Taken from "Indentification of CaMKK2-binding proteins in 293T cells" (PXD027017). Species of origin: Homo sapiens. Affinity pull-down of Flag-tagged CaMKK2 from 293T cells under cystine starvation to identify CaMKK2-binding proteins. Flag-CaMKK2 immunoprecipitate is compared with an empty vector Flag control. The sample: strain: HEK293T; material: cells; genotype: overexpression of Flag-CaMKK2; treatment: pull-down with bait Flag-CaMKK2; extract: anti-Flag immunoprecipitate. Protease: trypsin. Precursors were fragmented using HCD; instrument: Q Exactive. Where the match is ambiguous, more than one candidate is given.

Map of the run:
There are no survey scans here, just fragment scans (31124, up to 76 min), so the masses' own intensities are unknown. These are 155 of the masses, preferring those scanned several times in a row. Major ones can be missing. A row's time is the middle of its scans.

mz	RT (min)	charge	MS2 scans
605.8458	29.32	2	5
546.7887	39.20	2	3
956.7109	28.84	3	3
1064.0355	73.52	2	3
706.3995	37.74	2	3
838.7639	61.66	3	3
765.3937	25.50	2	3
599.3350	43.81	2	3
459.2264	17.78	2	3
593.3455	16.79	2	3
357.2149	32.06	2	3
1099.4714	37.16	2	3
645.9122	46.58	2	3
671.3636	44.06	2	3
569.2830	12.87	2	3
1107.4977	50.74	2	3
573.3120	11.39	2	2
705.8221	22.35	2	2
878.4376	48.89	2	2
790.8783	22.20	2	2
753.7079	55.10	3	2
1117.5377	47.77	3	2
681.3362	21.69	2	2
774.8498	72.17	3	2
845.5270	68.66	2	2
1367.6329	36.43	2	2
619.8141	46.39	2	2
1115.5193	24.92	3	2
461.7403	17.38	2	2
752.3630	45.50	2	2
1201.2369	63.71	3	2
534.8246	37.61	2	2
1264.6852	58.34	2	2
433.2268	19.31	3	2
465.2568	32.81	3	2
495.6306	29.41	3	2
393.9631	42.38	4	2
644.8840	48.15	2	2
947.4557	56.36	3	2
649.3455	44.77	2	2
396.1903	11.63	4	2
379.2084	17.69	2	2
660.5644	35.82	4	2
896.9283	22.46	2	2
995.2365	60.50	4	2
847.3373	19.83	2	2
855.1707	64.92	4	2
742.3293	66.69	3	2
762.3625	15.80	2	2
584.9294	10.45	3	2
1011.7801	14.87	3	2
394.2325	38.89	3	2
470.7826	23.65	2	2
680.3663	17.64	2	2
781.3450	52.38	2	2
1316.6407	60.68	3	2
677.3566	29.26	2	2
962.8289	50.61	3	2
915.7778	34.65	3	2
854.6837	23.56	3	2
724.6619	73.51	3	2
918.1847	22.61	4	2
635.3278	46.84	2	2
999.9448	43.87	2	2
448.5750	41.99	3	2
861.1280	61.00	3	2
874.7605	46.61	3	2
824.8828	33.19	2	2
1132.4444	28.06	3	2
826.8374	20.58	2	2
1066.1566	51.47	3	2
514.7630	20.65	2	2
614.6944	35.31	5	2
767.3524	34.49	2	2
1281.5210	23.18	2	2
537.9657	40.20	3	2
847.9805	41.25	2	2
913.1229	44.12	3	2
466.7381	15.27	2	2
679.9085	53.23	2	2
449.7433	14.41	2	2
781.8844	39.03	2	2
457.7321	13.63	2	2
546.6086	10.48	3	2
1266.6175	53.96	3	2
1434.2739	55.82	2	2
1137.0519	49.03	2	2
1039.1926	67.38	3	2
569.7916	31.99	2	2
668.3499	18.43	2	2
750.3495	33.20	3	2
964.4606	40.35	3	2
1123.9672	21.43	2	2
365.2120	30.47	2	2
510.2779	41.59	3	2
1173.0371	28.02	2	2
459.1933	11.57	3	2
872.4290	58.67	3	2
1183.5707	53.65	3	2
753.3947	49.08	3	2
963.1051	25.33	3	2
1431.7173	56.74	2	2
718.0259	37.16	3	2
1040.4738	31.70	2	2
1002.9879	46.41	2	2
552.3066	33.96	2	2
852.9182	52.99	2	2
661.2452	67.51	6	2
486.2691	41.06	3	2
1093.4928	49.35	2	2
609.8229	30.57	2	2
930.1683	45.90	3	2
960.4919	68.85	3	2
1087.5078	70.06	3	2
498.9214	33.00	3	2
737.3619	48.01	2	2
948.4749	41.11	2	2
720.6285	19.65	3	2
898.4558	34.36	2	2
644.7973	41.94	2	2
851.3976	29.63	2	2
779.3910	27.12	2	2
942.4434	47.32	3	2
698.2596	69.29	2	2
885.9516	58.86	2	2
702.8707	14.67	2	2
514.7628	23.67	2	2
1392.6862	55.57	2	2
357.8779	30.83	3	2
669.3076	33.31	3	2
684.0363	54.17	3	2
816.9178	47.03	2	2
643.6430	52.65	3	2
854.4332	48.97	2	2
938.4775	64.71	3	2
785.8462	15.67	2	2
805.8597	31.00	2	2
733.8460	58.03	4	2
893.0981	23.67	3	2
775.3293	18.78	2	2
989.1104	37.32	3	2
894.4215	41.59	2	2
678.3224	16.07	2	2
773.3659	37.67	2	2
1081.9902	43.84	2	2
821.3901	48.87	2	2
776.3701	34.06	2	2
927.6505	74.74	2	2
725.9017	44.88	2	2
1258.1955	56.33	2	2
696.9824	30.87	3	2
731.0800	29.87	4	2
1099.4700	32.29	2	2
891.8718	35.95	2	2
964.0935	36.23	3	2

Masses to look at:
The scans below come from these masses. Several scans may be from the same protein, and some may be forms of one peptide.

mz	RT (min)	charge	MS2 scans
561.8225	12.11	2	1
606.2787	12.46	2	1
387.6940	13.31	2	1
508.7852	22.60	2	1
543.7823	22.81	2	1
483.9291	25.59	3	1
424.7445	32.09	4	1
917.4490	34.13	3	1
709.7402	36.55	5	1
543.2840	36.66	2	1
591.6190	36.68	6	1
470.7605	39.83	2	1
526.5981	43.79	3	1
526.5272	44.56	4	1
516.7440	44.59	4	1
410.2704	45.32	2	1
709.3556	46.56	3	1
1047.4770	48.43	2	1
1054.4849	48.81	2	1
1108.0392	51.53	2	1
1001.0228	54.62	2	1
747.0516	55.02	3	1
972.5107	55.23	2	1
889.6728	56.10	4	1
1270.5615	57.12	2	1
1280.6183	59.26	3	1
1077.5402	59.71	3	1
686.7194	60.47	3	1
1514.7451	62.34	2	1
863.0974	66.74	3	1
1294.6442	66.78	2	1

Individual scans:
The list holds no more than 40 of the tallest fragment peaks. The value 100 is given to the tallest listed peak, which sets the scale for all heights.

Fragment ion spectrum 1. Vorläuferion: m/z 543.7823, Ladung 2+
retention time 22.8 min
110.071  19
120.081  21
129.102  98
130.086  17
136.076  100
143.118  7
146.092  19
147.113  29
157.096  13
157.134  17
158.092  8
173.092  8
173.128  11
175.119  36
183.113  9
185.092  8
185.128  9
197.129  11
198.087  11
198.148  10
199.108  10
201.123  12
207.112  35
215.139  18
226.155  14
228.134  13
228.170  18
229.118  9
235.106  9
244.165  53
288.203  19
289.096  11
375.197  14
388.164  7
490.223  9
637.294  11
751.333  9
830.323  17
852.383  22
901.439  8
Assignment: [+57.0215]-AC[+57.0215]VQVLDPK (prob. 90%)
Protein: Chitinase domain-containing protein 1 (CHID1, Q9BWS9)
Fragment ions: 129.102 y1-H2O, 244.165 y2, 147.113 y1, 130.086 y1-NH3, 226.155 y2-H2O, 289.096 b2, 388.164 b3

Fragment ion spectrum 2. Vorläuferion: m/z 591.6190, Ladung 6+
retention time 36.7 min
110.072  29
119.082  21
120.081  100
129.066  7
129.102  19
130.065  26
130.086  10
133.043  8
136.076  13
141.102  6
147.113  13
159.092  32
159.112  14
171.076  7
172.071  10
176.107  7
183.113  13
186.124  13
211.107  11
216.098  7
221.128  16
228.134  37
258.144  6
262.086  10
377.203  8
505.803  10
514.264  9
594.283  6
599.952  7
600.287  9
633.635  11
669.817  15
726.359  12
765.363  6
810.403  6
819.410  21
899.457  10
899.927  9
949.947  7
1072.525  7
Assignment: LNVQK[+57.0215]SNWEAGNTFTC[+57.0215]SVLHEGLHNHHTEK (prob. 20%); or LNVQKSNWE[+57.0215]AGNTFTC[+57.0215]SVLHEGLHNHHTEK (prob. 15%)
Same sequence; the site is what is uncertain.
Fragment ions for the first candidate: 120.081 imm(F), 228.134 b2, 159.092 imm(W), 110.072 imm(H), 819.410 y14++, 129.102 y1-H2O, 669.817 y11++, 147.113 y1, 726.359 y12++, 211.107 b2-NH3, 633.635 y16+++, 262.086 int TC[+57.0215], 130.086 y1-NH3, 172.071 int GN, 600.287 y15+++ isotope, 514.264 y4, 377.203 y3, 133.043 imm(C(cam)), 216.098 int NT, 1072.525 y9, 129.066 int AG, 599.952 y15+++, 949.947 y16++, 765.363 y6, 810.403 y14-H2O++, 258.144 y2-H2O

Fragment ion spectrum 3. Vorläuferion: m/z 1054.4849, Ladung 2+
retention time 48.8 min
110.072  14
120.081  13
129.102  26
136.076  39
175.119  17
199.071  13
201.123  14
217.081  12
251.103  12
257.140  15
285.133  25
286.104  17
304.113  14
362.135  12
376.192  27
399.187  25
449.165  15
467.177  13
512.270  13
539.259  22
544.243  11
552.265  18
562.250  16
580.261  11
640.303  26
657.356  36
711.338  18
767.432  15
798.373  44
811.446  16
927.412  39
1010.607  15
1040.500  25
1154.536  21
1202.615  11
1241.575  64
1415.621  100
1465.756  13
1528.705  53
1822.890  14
Assignment: YSESLLC[+71.0371]SNLESATYSNR (prob. 90%)
Protein: Mitochondrial import receptor subunit TOM34 (TOMM34, Q15785)
Fragment ions: 1415.621 y12, 1241.575 y11, 1528.705 y13, 798.373 y7, 927.412 y8, 136.076 imm(Y), 376.192 y3, 640.303 y5, 1040.500 y9, 539.259 y4, 1154.536 y10, 552.265 a5, 711.338 y6, 175.119 y1, 286.104 int SES-H2O, 562.250 b5-H2O, 449.165 b4-H2O, 201.123 int SL, 304.113 int SES, 467.177 b4, 199.071 int SE-H2O, 251.103 b2, 362.135 b3-H2O, 217.081 int SE, 580.261 b5

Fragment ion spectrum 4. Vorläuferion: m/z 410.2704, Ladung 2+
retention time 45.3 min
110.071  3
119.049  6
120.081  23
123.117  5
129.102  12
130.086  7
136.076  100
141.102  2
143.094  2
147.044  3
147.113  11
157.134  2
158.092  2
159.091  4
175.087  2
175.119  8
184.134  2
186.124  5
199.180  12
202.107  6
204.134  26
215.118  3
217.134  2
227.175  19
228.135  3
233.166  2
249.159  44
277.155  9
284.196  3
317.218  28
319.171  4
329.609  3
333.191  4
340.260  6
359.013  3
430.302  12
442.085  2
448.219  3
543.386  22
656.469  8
Assignment: YLLGLIK (prob. 90%)
Protein: F-box only protein 10 (FBXO10, Q9UK96)
Fragment ions: 136.076 imm(Y), 249.159 a2, 543.386 y5, 227.175 int LL, 129.102 y1-H2O, 199.180 int LL-CO, 430.302 y4, 147.113 y1, 277.155 b2, 656.469 y6, 130.086 y1-NH3, 284.196 int LLG

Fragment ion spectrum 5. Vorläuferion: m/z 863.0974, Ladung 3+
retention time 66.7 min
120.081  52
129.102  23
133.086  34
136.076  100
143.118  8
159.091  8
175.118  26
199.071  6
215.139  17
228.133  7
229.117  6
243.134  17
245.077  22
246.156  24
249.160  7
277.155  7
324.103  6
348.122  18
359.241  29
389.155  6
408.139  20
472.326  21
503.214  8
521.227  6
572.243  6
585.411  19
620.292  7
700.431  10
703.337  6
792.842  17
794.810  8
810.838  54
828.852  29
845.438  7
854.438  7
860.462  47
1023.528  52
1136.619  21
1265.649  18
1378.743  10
Assignment: EDYLVEAM[+15.9949]EILELYC[+57.0215]DLLLAR (prob. 99%)
Protein: IST1 homolog (IST1, P53990)
Fragment ions: 136.076 imm(Y), 1023.528 y8, 860.462 y7, 359.241 y3, 175.118 y1, 246.156 y2, 245.077 b2, 472.326 y4, 1136.619 y9, 408.139 b3, 585.411 y5, 1265.649 y10, 348.122 int EAM[+15.9949], 215.139 int EI-CO, 243.134 int EI, 1378.743 y11, 700.431 y6, 503.214 b4-H2O, 620.292 b5, 277.155 int YL, 249.160 int YL-CO, 521.227 b4, 229.117 int VE, 324.103 int YC[+57.0215]

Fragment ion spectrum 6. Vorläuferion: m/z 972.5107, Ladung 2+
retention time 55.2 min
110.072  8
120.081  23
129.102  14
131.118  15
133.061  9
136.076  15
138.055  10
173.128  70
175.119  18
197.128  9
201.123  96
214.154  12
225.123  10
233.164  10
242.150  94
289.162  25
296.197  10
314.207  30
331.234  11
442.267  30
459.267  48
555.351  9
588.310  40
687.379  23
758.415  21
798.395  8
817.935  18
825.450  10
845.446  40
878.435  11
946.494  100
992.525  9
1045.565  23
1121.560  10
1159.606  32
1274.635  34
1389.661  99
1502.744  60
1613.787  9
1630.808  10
Assignment: TVLQIDDNVTSAVEGINR (prob. 99%)
Protein: Mitochondrial import receptor subunit TOM34 (TOMM34, Q15785)
Fragment ions: 946.494 y9, 1389.661 y13, 201.123 b2, 242.150 int LQ, 173.128 a2, 1502.744 y14, 459.267 y4, 845.446 y8, 588.310 y5, 1274.635 y12, 1159.606 y11, 314.207 b3, 442.267 b4, 289.162 y2, 1045.565 y10, 687.379 y6, 758.415 y7, 175.119 y1, 214.154 int LQ-CO, 1630.808 y15, 296.197 b3-H2O, 555.351 b5, 1613.787 y15-NH3

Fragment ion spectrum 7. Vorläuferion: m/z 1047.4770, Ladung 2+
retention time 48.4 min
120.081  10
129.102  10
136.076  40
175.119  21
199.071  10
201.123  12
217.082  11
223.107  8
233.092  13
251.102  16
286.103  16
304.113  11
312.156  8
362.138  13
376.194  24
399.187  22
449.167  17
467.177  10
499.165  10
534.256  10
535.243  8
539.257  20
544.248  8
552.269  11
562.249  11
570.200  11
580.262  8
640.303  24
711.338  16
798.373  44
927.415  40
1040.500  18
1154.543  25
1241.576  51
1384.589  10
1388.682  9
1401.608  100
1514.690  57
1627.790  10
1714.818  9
Against scan 3, the neutral mass is about 14.02 Da lighter. The peaks in common include that scan's y4, y5, y6, y7, y8, y9, y10 and y11. Shifted by that mass: that scan's y12 to 1401.608, y13 to 1514.690.
Assignment: YSESLLC[+57.0215]SNLESATYSNR (prob. 99%)
Protein: Mitochondrial import receptor subunit TOM34 (TOMM34, Q15785)
Fragment ions: 1401.608 y12, 1514.690 y13, 1241.576 y11, 798.373 y7, 927.415 y8, 136.076 imm(Y), 1154.543 y10, 640.303 y5, 376.194 y3, 175.119 y1, 539.257 y4, 1040.500 y9, 449.167 b4-H2O, 251.102 b2, 711.338 y6, 286.103 int SES-H2O, 362.138 b3-H2O, 233.092 b2-H2O, 201.123 int SL, 562.249 b5-H2O, 304.113 int SES, 552.269 a5, 217.082 int SE, 467.177 b4, 199.071 int SE-H2O, 1384.589 y12-NH3, 1714.818 y15, 580.262 b5, 223.107 a2

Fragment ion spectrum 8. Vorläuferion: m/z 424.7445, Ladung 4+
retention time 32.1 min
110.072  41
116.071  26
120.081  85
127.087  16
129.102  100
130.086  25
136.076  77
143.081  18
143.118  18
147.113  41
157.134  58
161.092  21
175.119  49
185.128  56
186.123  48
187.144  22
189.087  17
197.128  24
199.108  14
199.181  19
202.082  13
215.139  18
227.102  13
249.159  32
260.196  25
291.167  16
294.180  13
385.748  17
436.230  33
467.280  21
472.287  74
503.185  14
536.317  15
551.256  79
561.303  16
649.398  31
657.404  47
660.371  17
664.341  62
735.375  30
Assignment: NVEHGIIYIGKPSLR (prob. 90%)
Protein: Calcium uptake protein 2, mitochondrial (MICU2, Q8IYU8)
Fragment ions: 136.076 imm(Y), 472.287 y4, 175.119 y1, 186.123 a2, 657.404 y6, 110.072 imm(H), 467.280 y8++, 385.748 y7++

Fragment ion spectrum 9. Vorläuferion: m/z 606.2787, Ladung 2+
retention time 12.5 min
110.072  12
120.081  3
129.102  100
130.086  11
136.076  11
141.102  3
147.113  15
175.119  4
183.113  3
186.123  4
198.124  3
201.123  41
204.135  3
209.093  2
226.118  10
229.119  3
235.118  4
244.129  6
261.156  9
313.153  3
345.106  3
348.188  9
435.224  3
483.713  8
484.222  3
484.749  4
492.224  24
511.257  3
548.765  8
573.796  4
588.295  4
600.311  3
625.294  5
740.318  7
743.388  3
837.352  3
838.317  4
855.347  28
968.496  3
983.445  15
Assignment: DIKDDNYSNK (prob. 99%)
Protein: Mitochondrial ribonuclease P catalytic subunit (PRORP, O15091)
Fragment ions: 129.102 y1-H2O, 201.123 a2, 855.347 y7, 492.224 y8++, 147.113 y1, 983.445 y8, 130.086 y1-NH3, 136.076 imm(Y), 348.188 y3, 261.156 y2, 548.765 y9++, 483.713 y8-NH3++, 740.318 y6, 244.129 y2-NH3, 625.294 y5, 838.317 y7-NH3, 229.119 b2, 345.106 int DDN, 511.257 y4, 313.153 y5++

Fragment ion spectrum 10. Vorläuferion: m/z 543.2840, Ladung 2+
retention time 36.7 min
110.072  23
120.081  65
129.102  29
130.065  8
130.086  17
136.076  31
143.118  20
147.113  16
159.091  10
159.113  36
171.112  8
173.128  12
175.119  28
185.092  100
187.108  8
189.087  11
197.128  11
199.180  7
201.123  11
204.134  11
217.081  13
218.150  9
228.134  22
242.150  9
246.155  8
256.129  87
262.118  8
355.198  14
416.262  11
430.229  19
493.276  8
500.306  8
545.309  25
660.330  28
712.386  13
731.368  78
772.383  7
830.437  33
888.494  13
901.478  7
Assignment: [+42.0106]-AAGIAVNENGK (prob. 85%)
Protein: F-box only protein 10 (FBXO10, Q9UK96)
Fragment ions: 185.092 b2, 731.368 y7, 129.102 y1-H2O, 660.330 y6, 130.086 y1-NH3, 147.113 y1, 355.198 b4, 204.134 y2, 242.150 int AGI, 187.108 y2-NH3, 901.478 y9

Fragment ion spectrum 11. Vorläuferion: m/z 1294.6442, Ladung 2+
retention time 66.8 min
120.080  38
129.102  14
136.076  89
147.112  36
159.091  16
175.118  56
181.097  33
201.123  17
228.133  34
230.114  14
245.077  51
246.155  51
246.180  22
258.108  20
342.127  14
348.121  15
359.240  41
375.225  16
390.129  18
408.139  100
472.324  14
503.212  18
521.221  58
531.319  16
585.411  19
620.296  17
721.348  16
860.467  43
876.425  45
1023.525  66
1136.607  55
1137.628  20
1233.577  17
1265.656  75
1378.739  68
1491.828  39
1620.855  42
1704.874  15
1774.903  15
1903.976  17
Assignment: EDYLVEAM[+15.9949]EILELYC[+57.0215]DLLLAR as its M+1 isotope (prob. 99%)
Protein: IST1 homolog (IST1, P53990)
Fragment ions: 408.139 b3, 136.076 imm(Y), 1265.656 y10, 1378.739 y11, 1023.525 y8, 521.221 b4, 175.118 y1, 1136.607 y9, 245.077 b2, 246.155 y2, 860.467 y7, 1620.855 y13, 359.240 y3, 1491.828 y12, 585.411 y5, 503.212 b4-H2O, 390.129 b3-H2O, 1903.976 y16-CH4SO, 620.296 b5, 348.121 int EAM[+15.9949], 472.324 y4

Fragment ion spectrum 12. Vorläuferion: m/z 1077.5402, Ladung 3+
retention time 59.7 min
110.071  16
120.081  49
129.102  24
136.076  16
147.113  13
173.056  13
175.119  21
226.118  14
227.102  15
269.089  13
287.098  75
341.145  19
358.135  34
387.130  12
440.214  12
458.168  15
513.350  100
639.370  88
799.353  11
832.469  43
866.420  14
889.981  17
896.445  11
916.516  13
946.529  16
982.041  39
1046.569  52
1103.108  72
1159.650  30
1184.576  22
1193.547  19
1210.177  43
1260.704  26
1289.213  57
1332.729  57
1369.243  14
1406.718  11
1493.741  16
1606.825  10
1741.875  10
Assignment: KKEPVGDDESVPENVLSFDDLTADALANLK as its M+1 isotope (prob. 40%); or KKEPVGDDESVPEN[+0.9840]VLSFDDLTADALANLK (prob. 15%)
A deamidated peptide is hard to tell from a heavier isotope of the unmodified one.
Protein: Serine--tRNA ligase, cytoplasmic (SARS1, P49591), if the peptide is right
Fragment ions for the first candidate: 120.081 imm(F), 129.102 b2++, 1184.576 b11, 1493.741 y14, 916.516 y9, 147.113 y1, 1406.718 y13, 1606.825 y15

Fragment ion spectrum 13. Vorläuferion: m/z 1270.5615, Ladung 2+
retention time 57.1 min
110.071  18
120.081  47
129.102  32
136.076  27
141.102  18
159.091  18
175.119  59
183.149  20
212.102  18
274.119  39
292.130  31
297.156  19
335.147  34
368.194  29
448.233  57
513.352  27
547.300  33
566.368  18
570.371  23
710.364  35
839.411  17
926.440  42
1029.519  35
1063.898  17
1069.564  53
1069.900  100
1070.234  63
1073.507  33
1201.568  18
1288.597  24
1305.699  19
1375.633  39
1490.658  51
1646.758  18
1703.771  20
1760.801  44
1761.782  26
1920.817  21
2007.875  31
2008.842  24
Assignment: GFSVAASC[+57.0215]GGGVDSSQFSEYVLC[+57.0215]R (prob. 99%)
Protein: BTB/POZ domain-containing protein KCTD15 (KCTD15, Q96SI1)
Fragment ions: 175.119 y1, 448.233 y3, 1490.658 y12, 120.081 imm(F), 1760.801 y16, 926.440 y7, 274.119 b3-H2O, 1375.633 y11, 710.364 y5, 335.147 y2, 1073.507 y8, 547.300 y4, 2007.875 y18, 292.130 b3, 136.076 imm(Y), 1288.597 y10, 1920.817 y17, 1703.771 y15, 1646.758 y14, 1201.568 y9, 839.411 y6

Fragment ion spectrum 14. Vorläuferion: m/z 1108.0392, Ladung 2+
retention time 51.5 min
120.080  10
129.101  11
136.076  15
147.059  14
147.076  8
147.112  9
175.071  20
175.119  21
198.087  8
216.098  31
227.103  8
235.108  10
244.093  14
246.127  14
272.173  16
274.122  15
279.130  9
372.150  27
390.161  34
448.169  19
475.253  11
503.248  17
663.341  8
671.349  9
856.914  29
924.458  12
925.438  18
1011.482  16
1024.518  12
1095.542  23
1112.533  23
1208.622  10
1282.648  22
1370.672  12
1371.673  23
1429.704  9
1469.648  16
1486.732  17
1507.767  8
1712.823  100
Assignment: SSSQIPEGFGLTSGGSNYSLAR (prob. 90%)
Protein: WD repeat-containing protein 7 (WDR7, Q9Y4E6)
Fragment ions: 1712.823 y17, 390.161 b4, 216.098 int SQ, 856.914 y17++, 372.150 b4-H2O, 1112.533 y11, 1282.648 y13, 175.119 y1, 175.071 b2, 503.248 b5, 1486.732 y15, 1011.482 y10, 136.076 imm(Y), 244.093 b3-H2O, 924.458 y9, 475.253 a5, 120.080 imm(F), 1429.704 y14, 227.103 int PE, 198.087 int SQ-H2O, 147.076 a2

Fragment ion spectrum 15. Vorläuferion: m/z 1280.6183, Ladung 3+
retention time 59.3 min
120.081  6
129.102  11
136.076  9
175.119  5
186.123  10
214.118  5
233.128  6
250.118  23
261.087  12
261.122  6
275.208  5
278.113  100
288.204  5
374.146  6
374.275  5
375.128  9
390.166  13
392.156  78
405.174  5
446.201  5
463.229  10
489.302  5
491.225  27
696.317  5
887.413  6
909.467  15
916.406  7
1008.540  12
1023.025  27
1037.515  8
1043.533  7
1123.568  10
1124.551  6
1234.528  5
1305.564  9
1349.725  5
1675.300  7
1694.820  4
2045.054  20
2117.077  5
Assignment: NYNVPYEPDSVVM[+15.9949]AEAPPGVETDLIDVGFTDDVKK (prob. 90%)
Protein: IST1 homolog (IST1, P53990)
Fragment ions: 278.113 b2, 392.156 b3, 491.225 b4, 1023.025 y19++, 250.118 a2, 2045.054 y19, 909.467 y8, 390.166 int PYE, 1008.540 y9, 261.087 b2-NH3, 129.102 y1-H2O, 1123.568 y10, 463.229 a4, 186.123 int NV-CO, 136.076 imm(Y), 375.128 b3-NH3, 1675.300 y31++, 120.081 imm(F), 374.146 b3-H2O, 233.128 int PY-CO, 261.122 int PY, 1349.725 y12, 374.275 y3, 214.118 int NV, 275.208 y2, 489.302 y4

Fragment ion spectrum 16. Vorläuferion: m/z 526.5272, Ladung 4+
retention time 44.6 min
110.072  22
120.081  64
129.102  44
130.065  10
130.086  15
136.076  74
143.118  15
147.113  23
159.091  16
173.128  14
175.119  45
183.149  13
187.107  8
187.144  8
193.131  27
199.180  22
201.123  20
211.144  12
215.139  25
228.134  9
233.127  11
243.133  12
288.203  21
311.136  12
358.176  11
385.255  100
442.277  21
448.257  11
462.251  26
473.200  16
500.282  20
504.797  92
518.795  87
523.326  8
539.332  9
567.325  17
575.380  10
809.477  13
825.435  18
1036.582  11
Assignment: unassigned

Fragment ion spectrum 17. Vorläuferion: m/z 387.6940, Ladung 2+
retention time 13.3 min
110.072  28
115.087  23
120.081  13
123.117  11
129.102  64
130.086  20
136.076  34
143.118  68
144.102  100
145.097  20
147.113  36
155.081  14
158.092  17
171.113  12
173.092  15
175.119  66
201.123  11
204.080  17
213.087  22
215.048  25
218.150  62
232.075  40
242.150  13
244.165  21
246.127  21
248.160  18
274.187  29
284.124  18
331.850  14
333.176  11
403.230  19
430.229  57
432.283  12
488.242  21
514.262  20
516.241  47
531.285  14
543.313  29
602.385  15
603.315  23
Assignment: AC[+57.0215]LPDAK (prob. 99%)
Protein: Mitochondrial ribonuclease P catalytic subunit (PRORP, O15091)
Fragment ions: 129.102 y1-H2O, 218.150 y2, 430.229 y4, 232.075 b2, 147.113 y1, 543.313 y5, 130.086 y1-NH3, 284.124 int PDA, 204.080 a2, 333.176 y3, 201.123 y2-NH3

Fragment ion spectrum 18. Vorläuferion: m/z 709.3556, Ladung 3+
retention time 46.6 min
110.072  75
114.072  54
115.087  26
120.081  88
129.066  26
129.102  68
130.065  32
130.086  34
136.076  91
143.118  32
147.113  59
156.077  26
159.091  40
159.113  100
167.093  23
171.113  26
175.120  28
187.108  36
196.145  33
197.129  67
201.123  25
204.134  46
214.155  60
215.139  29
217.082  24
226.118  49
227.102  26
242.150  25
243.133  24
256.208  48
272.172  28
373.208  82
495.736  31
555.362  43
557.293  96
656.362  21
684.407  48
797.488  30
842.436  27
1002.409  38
Assignment: QIIEDQSGHYIWVPSPEK (prob. 90%)
Protein: Disks large homolog 3 (DLG3, Q92796)
Fragment ions: 557.293 y5, 136.076 imm(Y), 373.208 y3, 110.072 imm(H), 129.102 y1-H2O, 214.155 a2, 147.113 y1, 159.091 imm(W), 187.108 y3++, 130.086 y1-NH3, 495.736 b9-H2O++, 842.436 y7, 242.150 b2, 656.362 y6

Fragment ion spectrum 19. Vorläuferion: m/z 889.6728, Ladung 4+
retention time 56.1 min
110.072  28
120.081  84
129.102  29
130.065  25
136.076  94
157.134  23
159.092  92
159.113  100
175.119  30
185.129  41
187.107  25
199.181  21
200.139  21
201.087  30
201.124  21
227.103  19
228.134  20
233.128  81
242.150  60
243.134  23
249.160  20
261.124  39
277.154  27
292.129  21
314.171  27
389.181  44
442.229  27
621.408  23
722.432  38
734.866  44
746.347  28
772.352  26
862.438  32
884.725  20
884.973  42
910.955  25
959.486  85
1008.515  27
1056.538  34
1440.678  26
Assignment: unidentified

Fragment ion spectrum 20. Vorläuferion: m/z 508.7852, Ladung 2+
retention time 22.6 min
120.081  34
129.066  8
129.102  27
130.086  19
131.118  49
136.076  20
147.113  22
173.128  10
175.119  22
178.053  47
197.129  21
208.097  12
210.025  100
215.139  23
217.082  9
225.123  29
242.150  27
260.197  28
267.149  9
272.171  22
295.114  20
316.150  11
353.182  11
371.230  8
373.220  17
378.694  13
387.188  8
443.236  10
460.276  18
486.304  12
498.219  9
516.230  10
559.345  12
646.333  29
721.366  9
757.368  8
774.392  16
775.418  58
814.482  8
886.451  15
Assignment: LQSEVAELK (prob. 99%)
Protein: IST1 homolog (IST1, P53990)
Fragment ions: 775.418 y7, 225.123 b2-NH3, 260.197 y2, 129.102 y1-H2O, 242.150 b2, 147.113 y1, 130.086 y1-NH3, 460.276 y4, 886.451 y8-NH3, 559.345 y5, 316.150 int SEV, 443.236 y8-H2O++, 371.230 y3-H2O, 757.368 b7, 387.188 int SEVA

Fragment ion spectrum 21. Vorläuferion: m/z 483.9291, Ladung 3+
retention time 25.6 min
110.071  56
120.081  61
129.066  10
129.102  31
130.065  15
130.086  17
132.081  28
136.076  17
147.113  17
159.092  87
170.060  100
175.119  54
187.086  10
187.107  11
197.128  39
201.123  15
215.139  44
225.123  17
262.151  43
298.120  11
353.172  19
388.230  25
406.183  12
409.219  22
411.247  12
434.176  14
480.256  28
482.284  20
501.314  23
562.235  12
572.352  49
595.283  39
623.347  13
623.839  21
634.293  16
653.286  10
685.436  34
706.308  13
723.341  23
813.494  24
Assignment: WQQGHQLAIVNR (prob. 99%)
Protein: Mitochondrial ribonuclease P catalytic subunit (PRORP, O15091)
Fragment ions: 159.092 imm(W), 110.071 imm(H), 175.119 y1, 572.352 y5, 685.436 y6, 388.230 y3, 813.494 y7, 501.314 y4, 623.839 y11-NH3++, 298.120 b2-NH3

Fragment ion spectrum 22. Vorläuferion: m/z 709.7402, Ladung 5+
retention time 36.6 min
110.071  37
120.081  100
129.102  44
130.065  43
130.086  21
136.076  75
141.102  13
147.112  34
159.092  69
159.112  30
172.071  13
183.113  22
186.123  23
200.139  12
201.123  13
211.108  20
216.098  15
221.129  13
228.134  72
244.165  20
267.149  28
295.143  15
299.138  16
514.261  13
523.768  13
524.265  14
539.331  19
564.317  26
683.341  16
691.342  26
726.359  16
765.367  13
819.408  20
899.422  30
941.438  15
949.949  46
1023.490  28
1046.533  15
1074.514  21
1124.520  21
Assignment: LNVQK[+57.0215]SNWEAGNTFTC[+57.0215]SVLHEGLHNHHTEK (prob. 20%); or LNVQKSNWE[+57.0215]AGNTFTC[+57.0215]SVLHEGLHNHHTEK (prob. 15%)
Same sequence; the site is what is uncertain.
Fragment ions for the first candidate: 120.081 imm(F), 228.134 b2, 159.092 imm(W), 949.949 y16++, 129.102 y1-H2O, 110.071 imm(H), 147.112 y1, 899.422 y15++, 1023.490 y17++, 130.086 y1-NH3, 819.408 y14++, 211.108 b2-NH3, 726.359 y12++, 216.098 int NT, 941.438 y16-NH3++, 172.071 int GN, 765.367 y6, 514.261 y4, 200.139 a2

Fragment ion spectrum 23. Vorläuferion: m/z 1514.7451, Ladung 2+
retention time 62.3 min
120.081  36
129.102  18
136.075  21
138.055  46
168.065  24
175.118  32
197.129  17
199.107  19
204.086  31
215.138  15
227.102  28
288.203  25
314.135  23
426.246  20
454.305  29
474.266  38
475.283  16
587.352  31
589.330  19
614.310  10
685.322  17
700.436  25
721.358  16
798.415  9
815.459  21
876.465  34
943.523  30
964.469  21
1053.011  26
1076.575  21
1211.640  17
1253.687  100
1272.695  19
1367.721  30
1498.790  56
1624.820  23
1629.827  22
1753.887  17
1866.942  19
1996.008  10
Assignment: SFPDTGSLNLELEEQNPNVQDILGELR as its M+1 isotope (prob. 60%); or SFPDTGSLN[+0.9840]LELEEQNPNVQDILGELR (prob. 40%)
A deamidated peptide is hard to tell from a heavier isotope of the unmodified one.
Protein: Negative elongation factor A (NELFA, Q9H3P2)
Fragment ions for the first candidate: 1253.687 y11, 474.266 y4, 120.081 imm(F), 175.118 y1, 587.352 y5, 1367.721 y12, 943.523 y8, 288.203 y2, 700.436 y6, 1624.820 y14, 314.135 int PDT, 815.459 y7, 1866.942 y16, 1753.887 y15, 1996.008 y17

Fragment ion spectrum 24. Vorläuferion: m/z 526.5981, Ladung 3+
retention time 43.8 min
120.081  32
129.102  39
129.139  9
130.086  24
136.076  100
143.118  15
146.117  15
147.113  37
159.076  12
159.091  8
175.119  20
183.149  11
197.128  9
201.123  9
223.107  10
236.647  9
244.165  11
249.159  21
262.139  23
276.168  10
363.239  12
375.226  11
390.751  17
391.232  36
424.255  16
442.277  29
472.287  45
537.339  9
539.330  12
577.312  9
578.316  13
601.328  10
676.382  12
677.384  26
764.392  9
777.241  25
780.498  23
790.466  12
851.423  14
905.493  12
Assignment: GQEDAILSYEPVTR (prob. 90%)
Protein: Disks large homolog 3 (DLG3, Q92796)
Fragment ions: 136.076 imm(Y), 472.287 y4, 175.119 y1, 851.423 y7, 276.168 y2, 601.328 y5, 764.392 y6, 236.647 y4++

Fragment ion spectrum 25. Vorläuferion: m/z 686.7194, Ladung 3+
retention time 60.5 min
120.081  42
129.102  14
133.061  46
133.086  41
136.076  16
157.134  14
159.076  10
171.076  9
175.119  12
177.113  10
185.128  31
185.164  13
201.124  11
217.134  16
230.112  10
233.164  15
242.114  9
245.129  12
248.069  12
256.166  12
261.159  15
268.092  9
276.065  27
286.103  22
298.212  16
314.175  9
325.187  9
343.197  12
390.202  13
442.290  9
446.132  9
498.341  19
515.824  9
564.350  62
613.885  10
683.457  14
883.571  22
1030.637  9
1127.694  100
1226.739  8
Assignment: DC[+57.0215]TSALALVPFSIK[+57.0215]PLLR (prob. 40%)
Protein: Mitochondrial import receptor subunit TOM34 (TOMM34, Q15785), if the peptide is right
Fragment ions: 1127.694 y9, 564.350 y9++, 120.081 imm(F), 185.128 int AL, 276.065 b2, 883.571 y7, 498.341 y4, 298.212 int LAL, 217.134 int PF-CO, 157.134 int AL-CO, 683.457 y5, 175.119 y1, 256.166 int ALA, 245.129 int PF, 248.069 a2, 343.197 int SALA, 201.124 int SI, 159.076 int SA, 613.885 y10++, 442.290 y7++, 446.132 b4-H2O, 1030.637 y8, 515.824 y8++

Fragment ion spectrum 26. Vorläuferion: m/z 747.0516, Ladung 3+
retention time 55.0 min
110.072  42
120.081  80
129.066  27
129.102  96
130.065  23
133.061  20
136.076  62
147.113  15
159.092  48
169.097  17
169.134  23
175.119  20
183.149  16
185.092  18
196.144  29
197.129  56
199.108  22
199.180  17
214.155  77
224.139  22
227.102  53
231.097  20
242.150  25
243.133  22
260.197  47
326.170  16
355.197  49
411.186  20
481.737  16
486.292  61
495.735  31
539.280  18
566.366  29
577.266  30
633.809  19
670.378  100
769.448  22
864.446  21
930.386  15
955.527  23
Compared with scan 18, the neutral mass is about 113.09 Da heavier. Recurring here: scan 18's b2. Moved by the same mass: that scan's y1 to 260.197 (y2 here), y3 to 486.292 (y4 here), y5 to 670.378 (y6 here), y6 to 769.448 (y7 here), y7 to 955.527 (y8 here).
Assignment: QIIEDQSGHYIWVPSPEKL (prob. 90%)
Protein: Disks large homolog 3 (DLG3, Q92796)
Fragment ions: 670.378 y6, 214.155 a2, 136.076 imm(Y), 486.292 y4, 197.129 int VP, 227.102 int PE, 355.197 int PEK, 159.092 imm(W), 260.197 y2, 110.072 imm(H), 495.735 b9-H2O++, 577.266 b10-H2O++, 242.150 b2, 169.134 int VP-CO, 955.527 y8, 769.448 y7, 199.108 int PE-CO, 224.139 b2-H2O, 243.133 int IE, 411.186 int PSPE, 633.809 b11-H2O++, 539.280 int PSPEK, 185.092 int PS

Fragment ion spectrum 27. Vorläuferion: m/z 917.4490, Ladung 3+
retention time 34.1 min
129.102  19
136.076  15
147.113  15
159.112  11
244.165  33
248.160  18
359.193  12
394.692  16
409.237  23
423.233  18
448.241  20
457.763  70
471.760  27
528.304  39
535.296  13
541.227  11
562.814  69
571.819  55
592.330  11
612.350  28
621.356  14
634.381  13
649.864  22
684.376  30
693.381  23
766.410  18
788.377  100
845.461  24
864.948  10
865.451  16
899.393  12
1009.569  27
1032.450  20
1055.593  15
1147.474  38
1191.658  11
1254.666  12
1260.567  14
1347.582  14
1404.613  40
Assignment: LGQHVVGM[+57.0215]APLSVGSLDDEPGGEAETK (prob. 15%); or LGQH[+57.0215]VVGMAPLSVGSLDDEPGGEAETK (prob. 10%)
Same sequence; the site is what is uncertain.
Protein: Elongation factor Ts, mitochondrial (TSFM, P43897), if the peptide is right
Fragment ions for the first candidate: 788.377 y8, 1404.613 y14, 1147.474 y11, 448.241 y4, 1032.450 y10, 129.102 y1-H2O, 248.160 y2, 394.692 y8++, 147.113 y1, 1347.582 y13, 1260.567 y12, 535.296 b5, 359.193 y3-H2O, 541.227 int PGGEAE

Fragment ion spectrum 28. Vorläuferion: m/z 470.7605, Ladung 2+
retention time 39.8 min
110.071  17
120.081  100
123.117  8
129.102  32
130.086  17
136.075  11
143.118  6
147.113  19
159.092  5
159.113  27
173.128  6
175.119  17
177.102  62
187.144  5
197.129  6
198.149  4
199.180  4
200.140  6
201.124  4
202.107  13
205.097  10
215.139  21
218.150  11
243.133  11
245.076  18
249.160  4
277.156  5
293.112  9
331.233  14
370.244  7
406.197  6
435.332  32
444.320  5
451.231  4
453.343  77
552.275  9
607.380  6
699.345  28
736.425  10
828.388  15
Assignment: GFEYILAK (prob. 99%)
Protein: PRELI domain-containing protein 1, mitochondrial (PRELID1, Q9Y255)
Fragment ions: 120.081 imm(F), 177.102 a2, 129.102 y1-H2O, 147.113 y1, 130.086 y1-NH3, 331.233 y3, 218.150 y2, 136.075 imm(Y), 736.425 y6, 205.097 b2, 200.140 y2-H2O, 406.197 int EYI, 607.380 y5, 444.320 y4, 201.124 y2-NH3

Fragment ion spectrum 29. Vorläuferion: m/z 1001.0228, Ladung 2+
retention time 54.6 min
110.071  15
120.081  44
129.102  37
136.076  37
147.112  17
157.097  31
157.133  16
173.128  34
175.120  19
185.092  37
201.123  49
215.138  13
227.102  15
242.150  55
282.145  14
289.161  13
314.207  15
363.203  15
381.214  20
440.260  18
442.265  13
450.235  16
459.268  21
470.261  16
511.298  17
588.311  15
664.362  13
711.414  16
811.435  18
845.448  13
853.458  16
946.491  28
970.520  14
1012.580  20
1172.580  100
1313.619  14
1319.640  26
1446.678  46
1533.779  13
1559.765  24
Assignment: TVLQIDD[+57.0215]NVTSAVEGINR (prob. 35%); or TVLQID[+57.0215]DNVTSAVEGINR (prob. 35%)
Same sequence; the site is what is uncertain.
Protein: Mitochondrial import receptor subunit TOM34 (TOMM34, Q15785), if the peptide is right
Fragment ions for the first candidate: 201.123 b2, 1446.678 y13, 173.128 a2, 946.491 y9, 1559.765 y14, 459.268 y4, 175.120 y1, 470.261 int LQID, 588.311 y5, 314.207 b3, 442.265 b4, 845.448 y8, 289.161 y2

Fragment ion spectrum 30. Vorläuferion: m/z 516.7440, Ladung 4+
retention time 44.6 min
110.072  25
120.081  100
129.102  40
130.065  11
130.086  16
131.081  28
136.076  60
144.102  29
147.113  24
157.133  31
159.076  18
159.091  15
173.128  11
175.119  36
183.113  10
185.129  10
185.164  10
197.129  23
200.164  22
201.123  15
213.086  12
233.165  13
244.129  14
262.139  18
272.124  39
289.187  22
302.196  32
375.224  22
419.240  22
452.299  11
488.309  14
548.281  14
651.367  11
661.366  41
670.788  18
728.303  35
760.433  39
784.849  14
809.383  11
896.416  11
Assignment: [-17.0265]-QIISALDFC[+57.0215]HSHSIC[+57.0215]HR (prob. 90%)
Protein: Serine/threonine-protein kinase BRSK2 (BRSK2, Q8IWQ3)
Fragment ions: 120.081 imm(F), 175.119 y1, 728.303 y11++, 110.072 imm(H), 197.129 a2, 670.788 y10++, 784.849 y12++, 809.383 y6, 896.416 y7

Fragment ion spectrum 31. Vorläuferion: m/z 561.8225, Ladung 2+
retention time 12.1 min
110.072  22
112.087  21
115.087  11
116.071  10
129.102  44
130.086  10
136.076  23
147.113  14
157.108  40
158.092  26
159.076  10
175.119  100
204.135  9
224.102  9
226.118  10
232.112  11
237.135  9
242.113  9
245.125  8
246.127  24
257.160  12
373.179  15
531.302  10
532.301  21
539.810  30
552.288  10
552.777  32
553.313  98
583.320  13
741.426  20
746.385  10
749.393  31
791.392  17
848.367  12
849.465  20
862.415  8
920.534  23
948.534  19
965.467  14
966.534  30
Assignment: RPQPTPTAVR (prob. 90%)
Protein: BTB/POZ domain-containing protein KCTD15 (KCTD15, Q96SI1)
Fragment ions: 175.119 y1, 553.313 prec-NH3++, 157.108 y1-H2O, 966.534 y9, 158.092 y1-NH3, 920.534 a9, 112.087 imm(R-NH3), 849.465 b8, 741.426 y7, 948.534 b9, 257.160 y2-NH3, 237.135 b2-NH3

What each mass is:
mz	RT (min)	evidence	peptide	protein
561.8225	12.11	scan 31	RPQPTPTAVR	KCTD15
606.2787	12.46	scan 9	DIKDDNYSNK	PRORP
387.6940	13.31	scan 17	AC[+57.0215]LPDAK	PRORP
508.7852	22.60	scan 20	LQSEVAELK	IST1
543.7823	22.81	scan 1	[+57.0215]-AC[+57.0215]VQVLDPK	CHID1
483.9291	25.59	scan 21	WQQGHQLAIVNR	PRORP
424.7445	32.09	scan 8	NVEHGIIYIGKPSLR	MICU2
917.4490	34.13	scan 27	LGQHVVGM[+57.0215]APLSVGSLDDEPGGEAETK (only a guess)	TSFM, if the peptide is right
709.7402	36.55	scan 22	LNVQK[+57.0215]SNWEAGNTFTC[+57.0215]SVLHEGLHNHHTEK (only a guess)	-
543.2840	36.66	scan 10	[+42.0106]-AAGIAVNENGK	FBXO10
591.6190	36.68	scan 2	LNVQK[+57.0215]SNWEAGNTFTC[+57.0215]SVLHEGLHNHHTEK (only a guess)	-
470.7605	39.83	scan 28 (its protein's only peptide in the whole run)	GFEYILAK	PRELID1 (rests on one peptide)
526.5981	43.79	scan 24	GQEDAILSYEPVTR	DLG3
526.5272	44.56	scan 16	unassigned	-
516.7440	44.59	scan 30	[-17.0265]-QIISALDFC[+57.0215]HSHSIC[+57.0215]HR	BRSK2
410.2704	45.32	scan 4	YLLGLIK	FBXO10
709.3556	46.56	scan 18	QIIEDQSGHYIWVPSPEK	DLG3
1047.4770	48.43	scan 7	YSESLLC[+57.0215]SNLESATYSNR	TOMM34
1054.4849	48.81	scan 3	YSESLLC[+71.0371]SNLESATYSNR	TOMM34
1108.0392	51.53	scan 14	SSSQIPEGFGLTSGGSNYSLAR	WDR7
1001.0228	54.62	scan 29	TVLQIDD[+57.0215]NVTSAVEGINR (only a guess)	TOMM34, if the peptide is right
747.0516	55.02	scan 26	QIIEDQSGHYIWVPSPEKL	DLG3
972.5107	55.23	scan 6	TVLQIDDNVTSAVEGINR	TOMM34
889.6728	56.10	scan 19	unassigned	-
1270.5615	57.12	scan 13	GFSVAASC[+57.0215]GGGVDSSQFSEYVLC[+57.0215]R	KCTD15
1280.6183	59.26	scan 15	NYNVPYEPDSVVM[+15.9949]AEAPPGVETDLIDVGFTDDVKK	IST1
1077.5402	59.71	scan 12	KKEPVGDDESVPENVLSFDDLTADALANLK as its M+1 isotope (only a guess)	SARS1, if the peptide is right
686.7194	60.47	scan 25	DC[+57.0215]TSALALVPFSIK[+57.0215]PLLR (only a guess)	TOMM34, if the peptide is right
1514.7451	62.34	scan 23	SFPDTGSLNLELEEQNPNVQDILGELR as its M+1 isotope (uncertain)	NELFA
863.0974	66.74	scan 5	EDYLVEAM[+15.9949]EILELYC[+57.0215]DLLLAR	IST1
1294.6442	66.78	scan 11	EDYLVEAM[+15.9949]EILELYC[+57.0215]DLLLAR as its M+1 isotope	IST1

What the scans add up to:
- Scans 3, 6 and 7: 2 peptides of Mitochondrial import receptor subunit TOM34 (TOMM34, Q15785). These scans cover residues 110-127 and 216-233 of its 309 residues. Scans 25 and 29 may belong here too.
- Scans 4 and 10: 2 peptides of F-box only protein 10 (FBXO10, Q9UK96). These scans cover residues 272-278 and 578-588 of its 956 residues.
- Scans 5, 11, 15 and 20: 3 peptides of IST1 homolog (IST1, P53990). These scans cover residues 62-82, 110-118 and 172-206 of its 364 residues.
- Scans 9, 17 and 21: 3 peptides of Mitochondrial ribonuclease P catalytic subunit (PRORP, O15091). These scans cover residues 291-300, 506-512 and 520-531 of its 583 residues.
- Scans 13 and 31: 2 peptides of BTB/POZ domain-containing protein KCTD15 (KCTD15, Q96SI1). These scans cover residues 240-263 and 267-276 of its 283 residues.
- Scans 18, 24 and 26: 3 peptides of Disks large homolog 3 (DLG3, Q92796). These scans cover residues 608-621 and 799-817 of its 817 residues.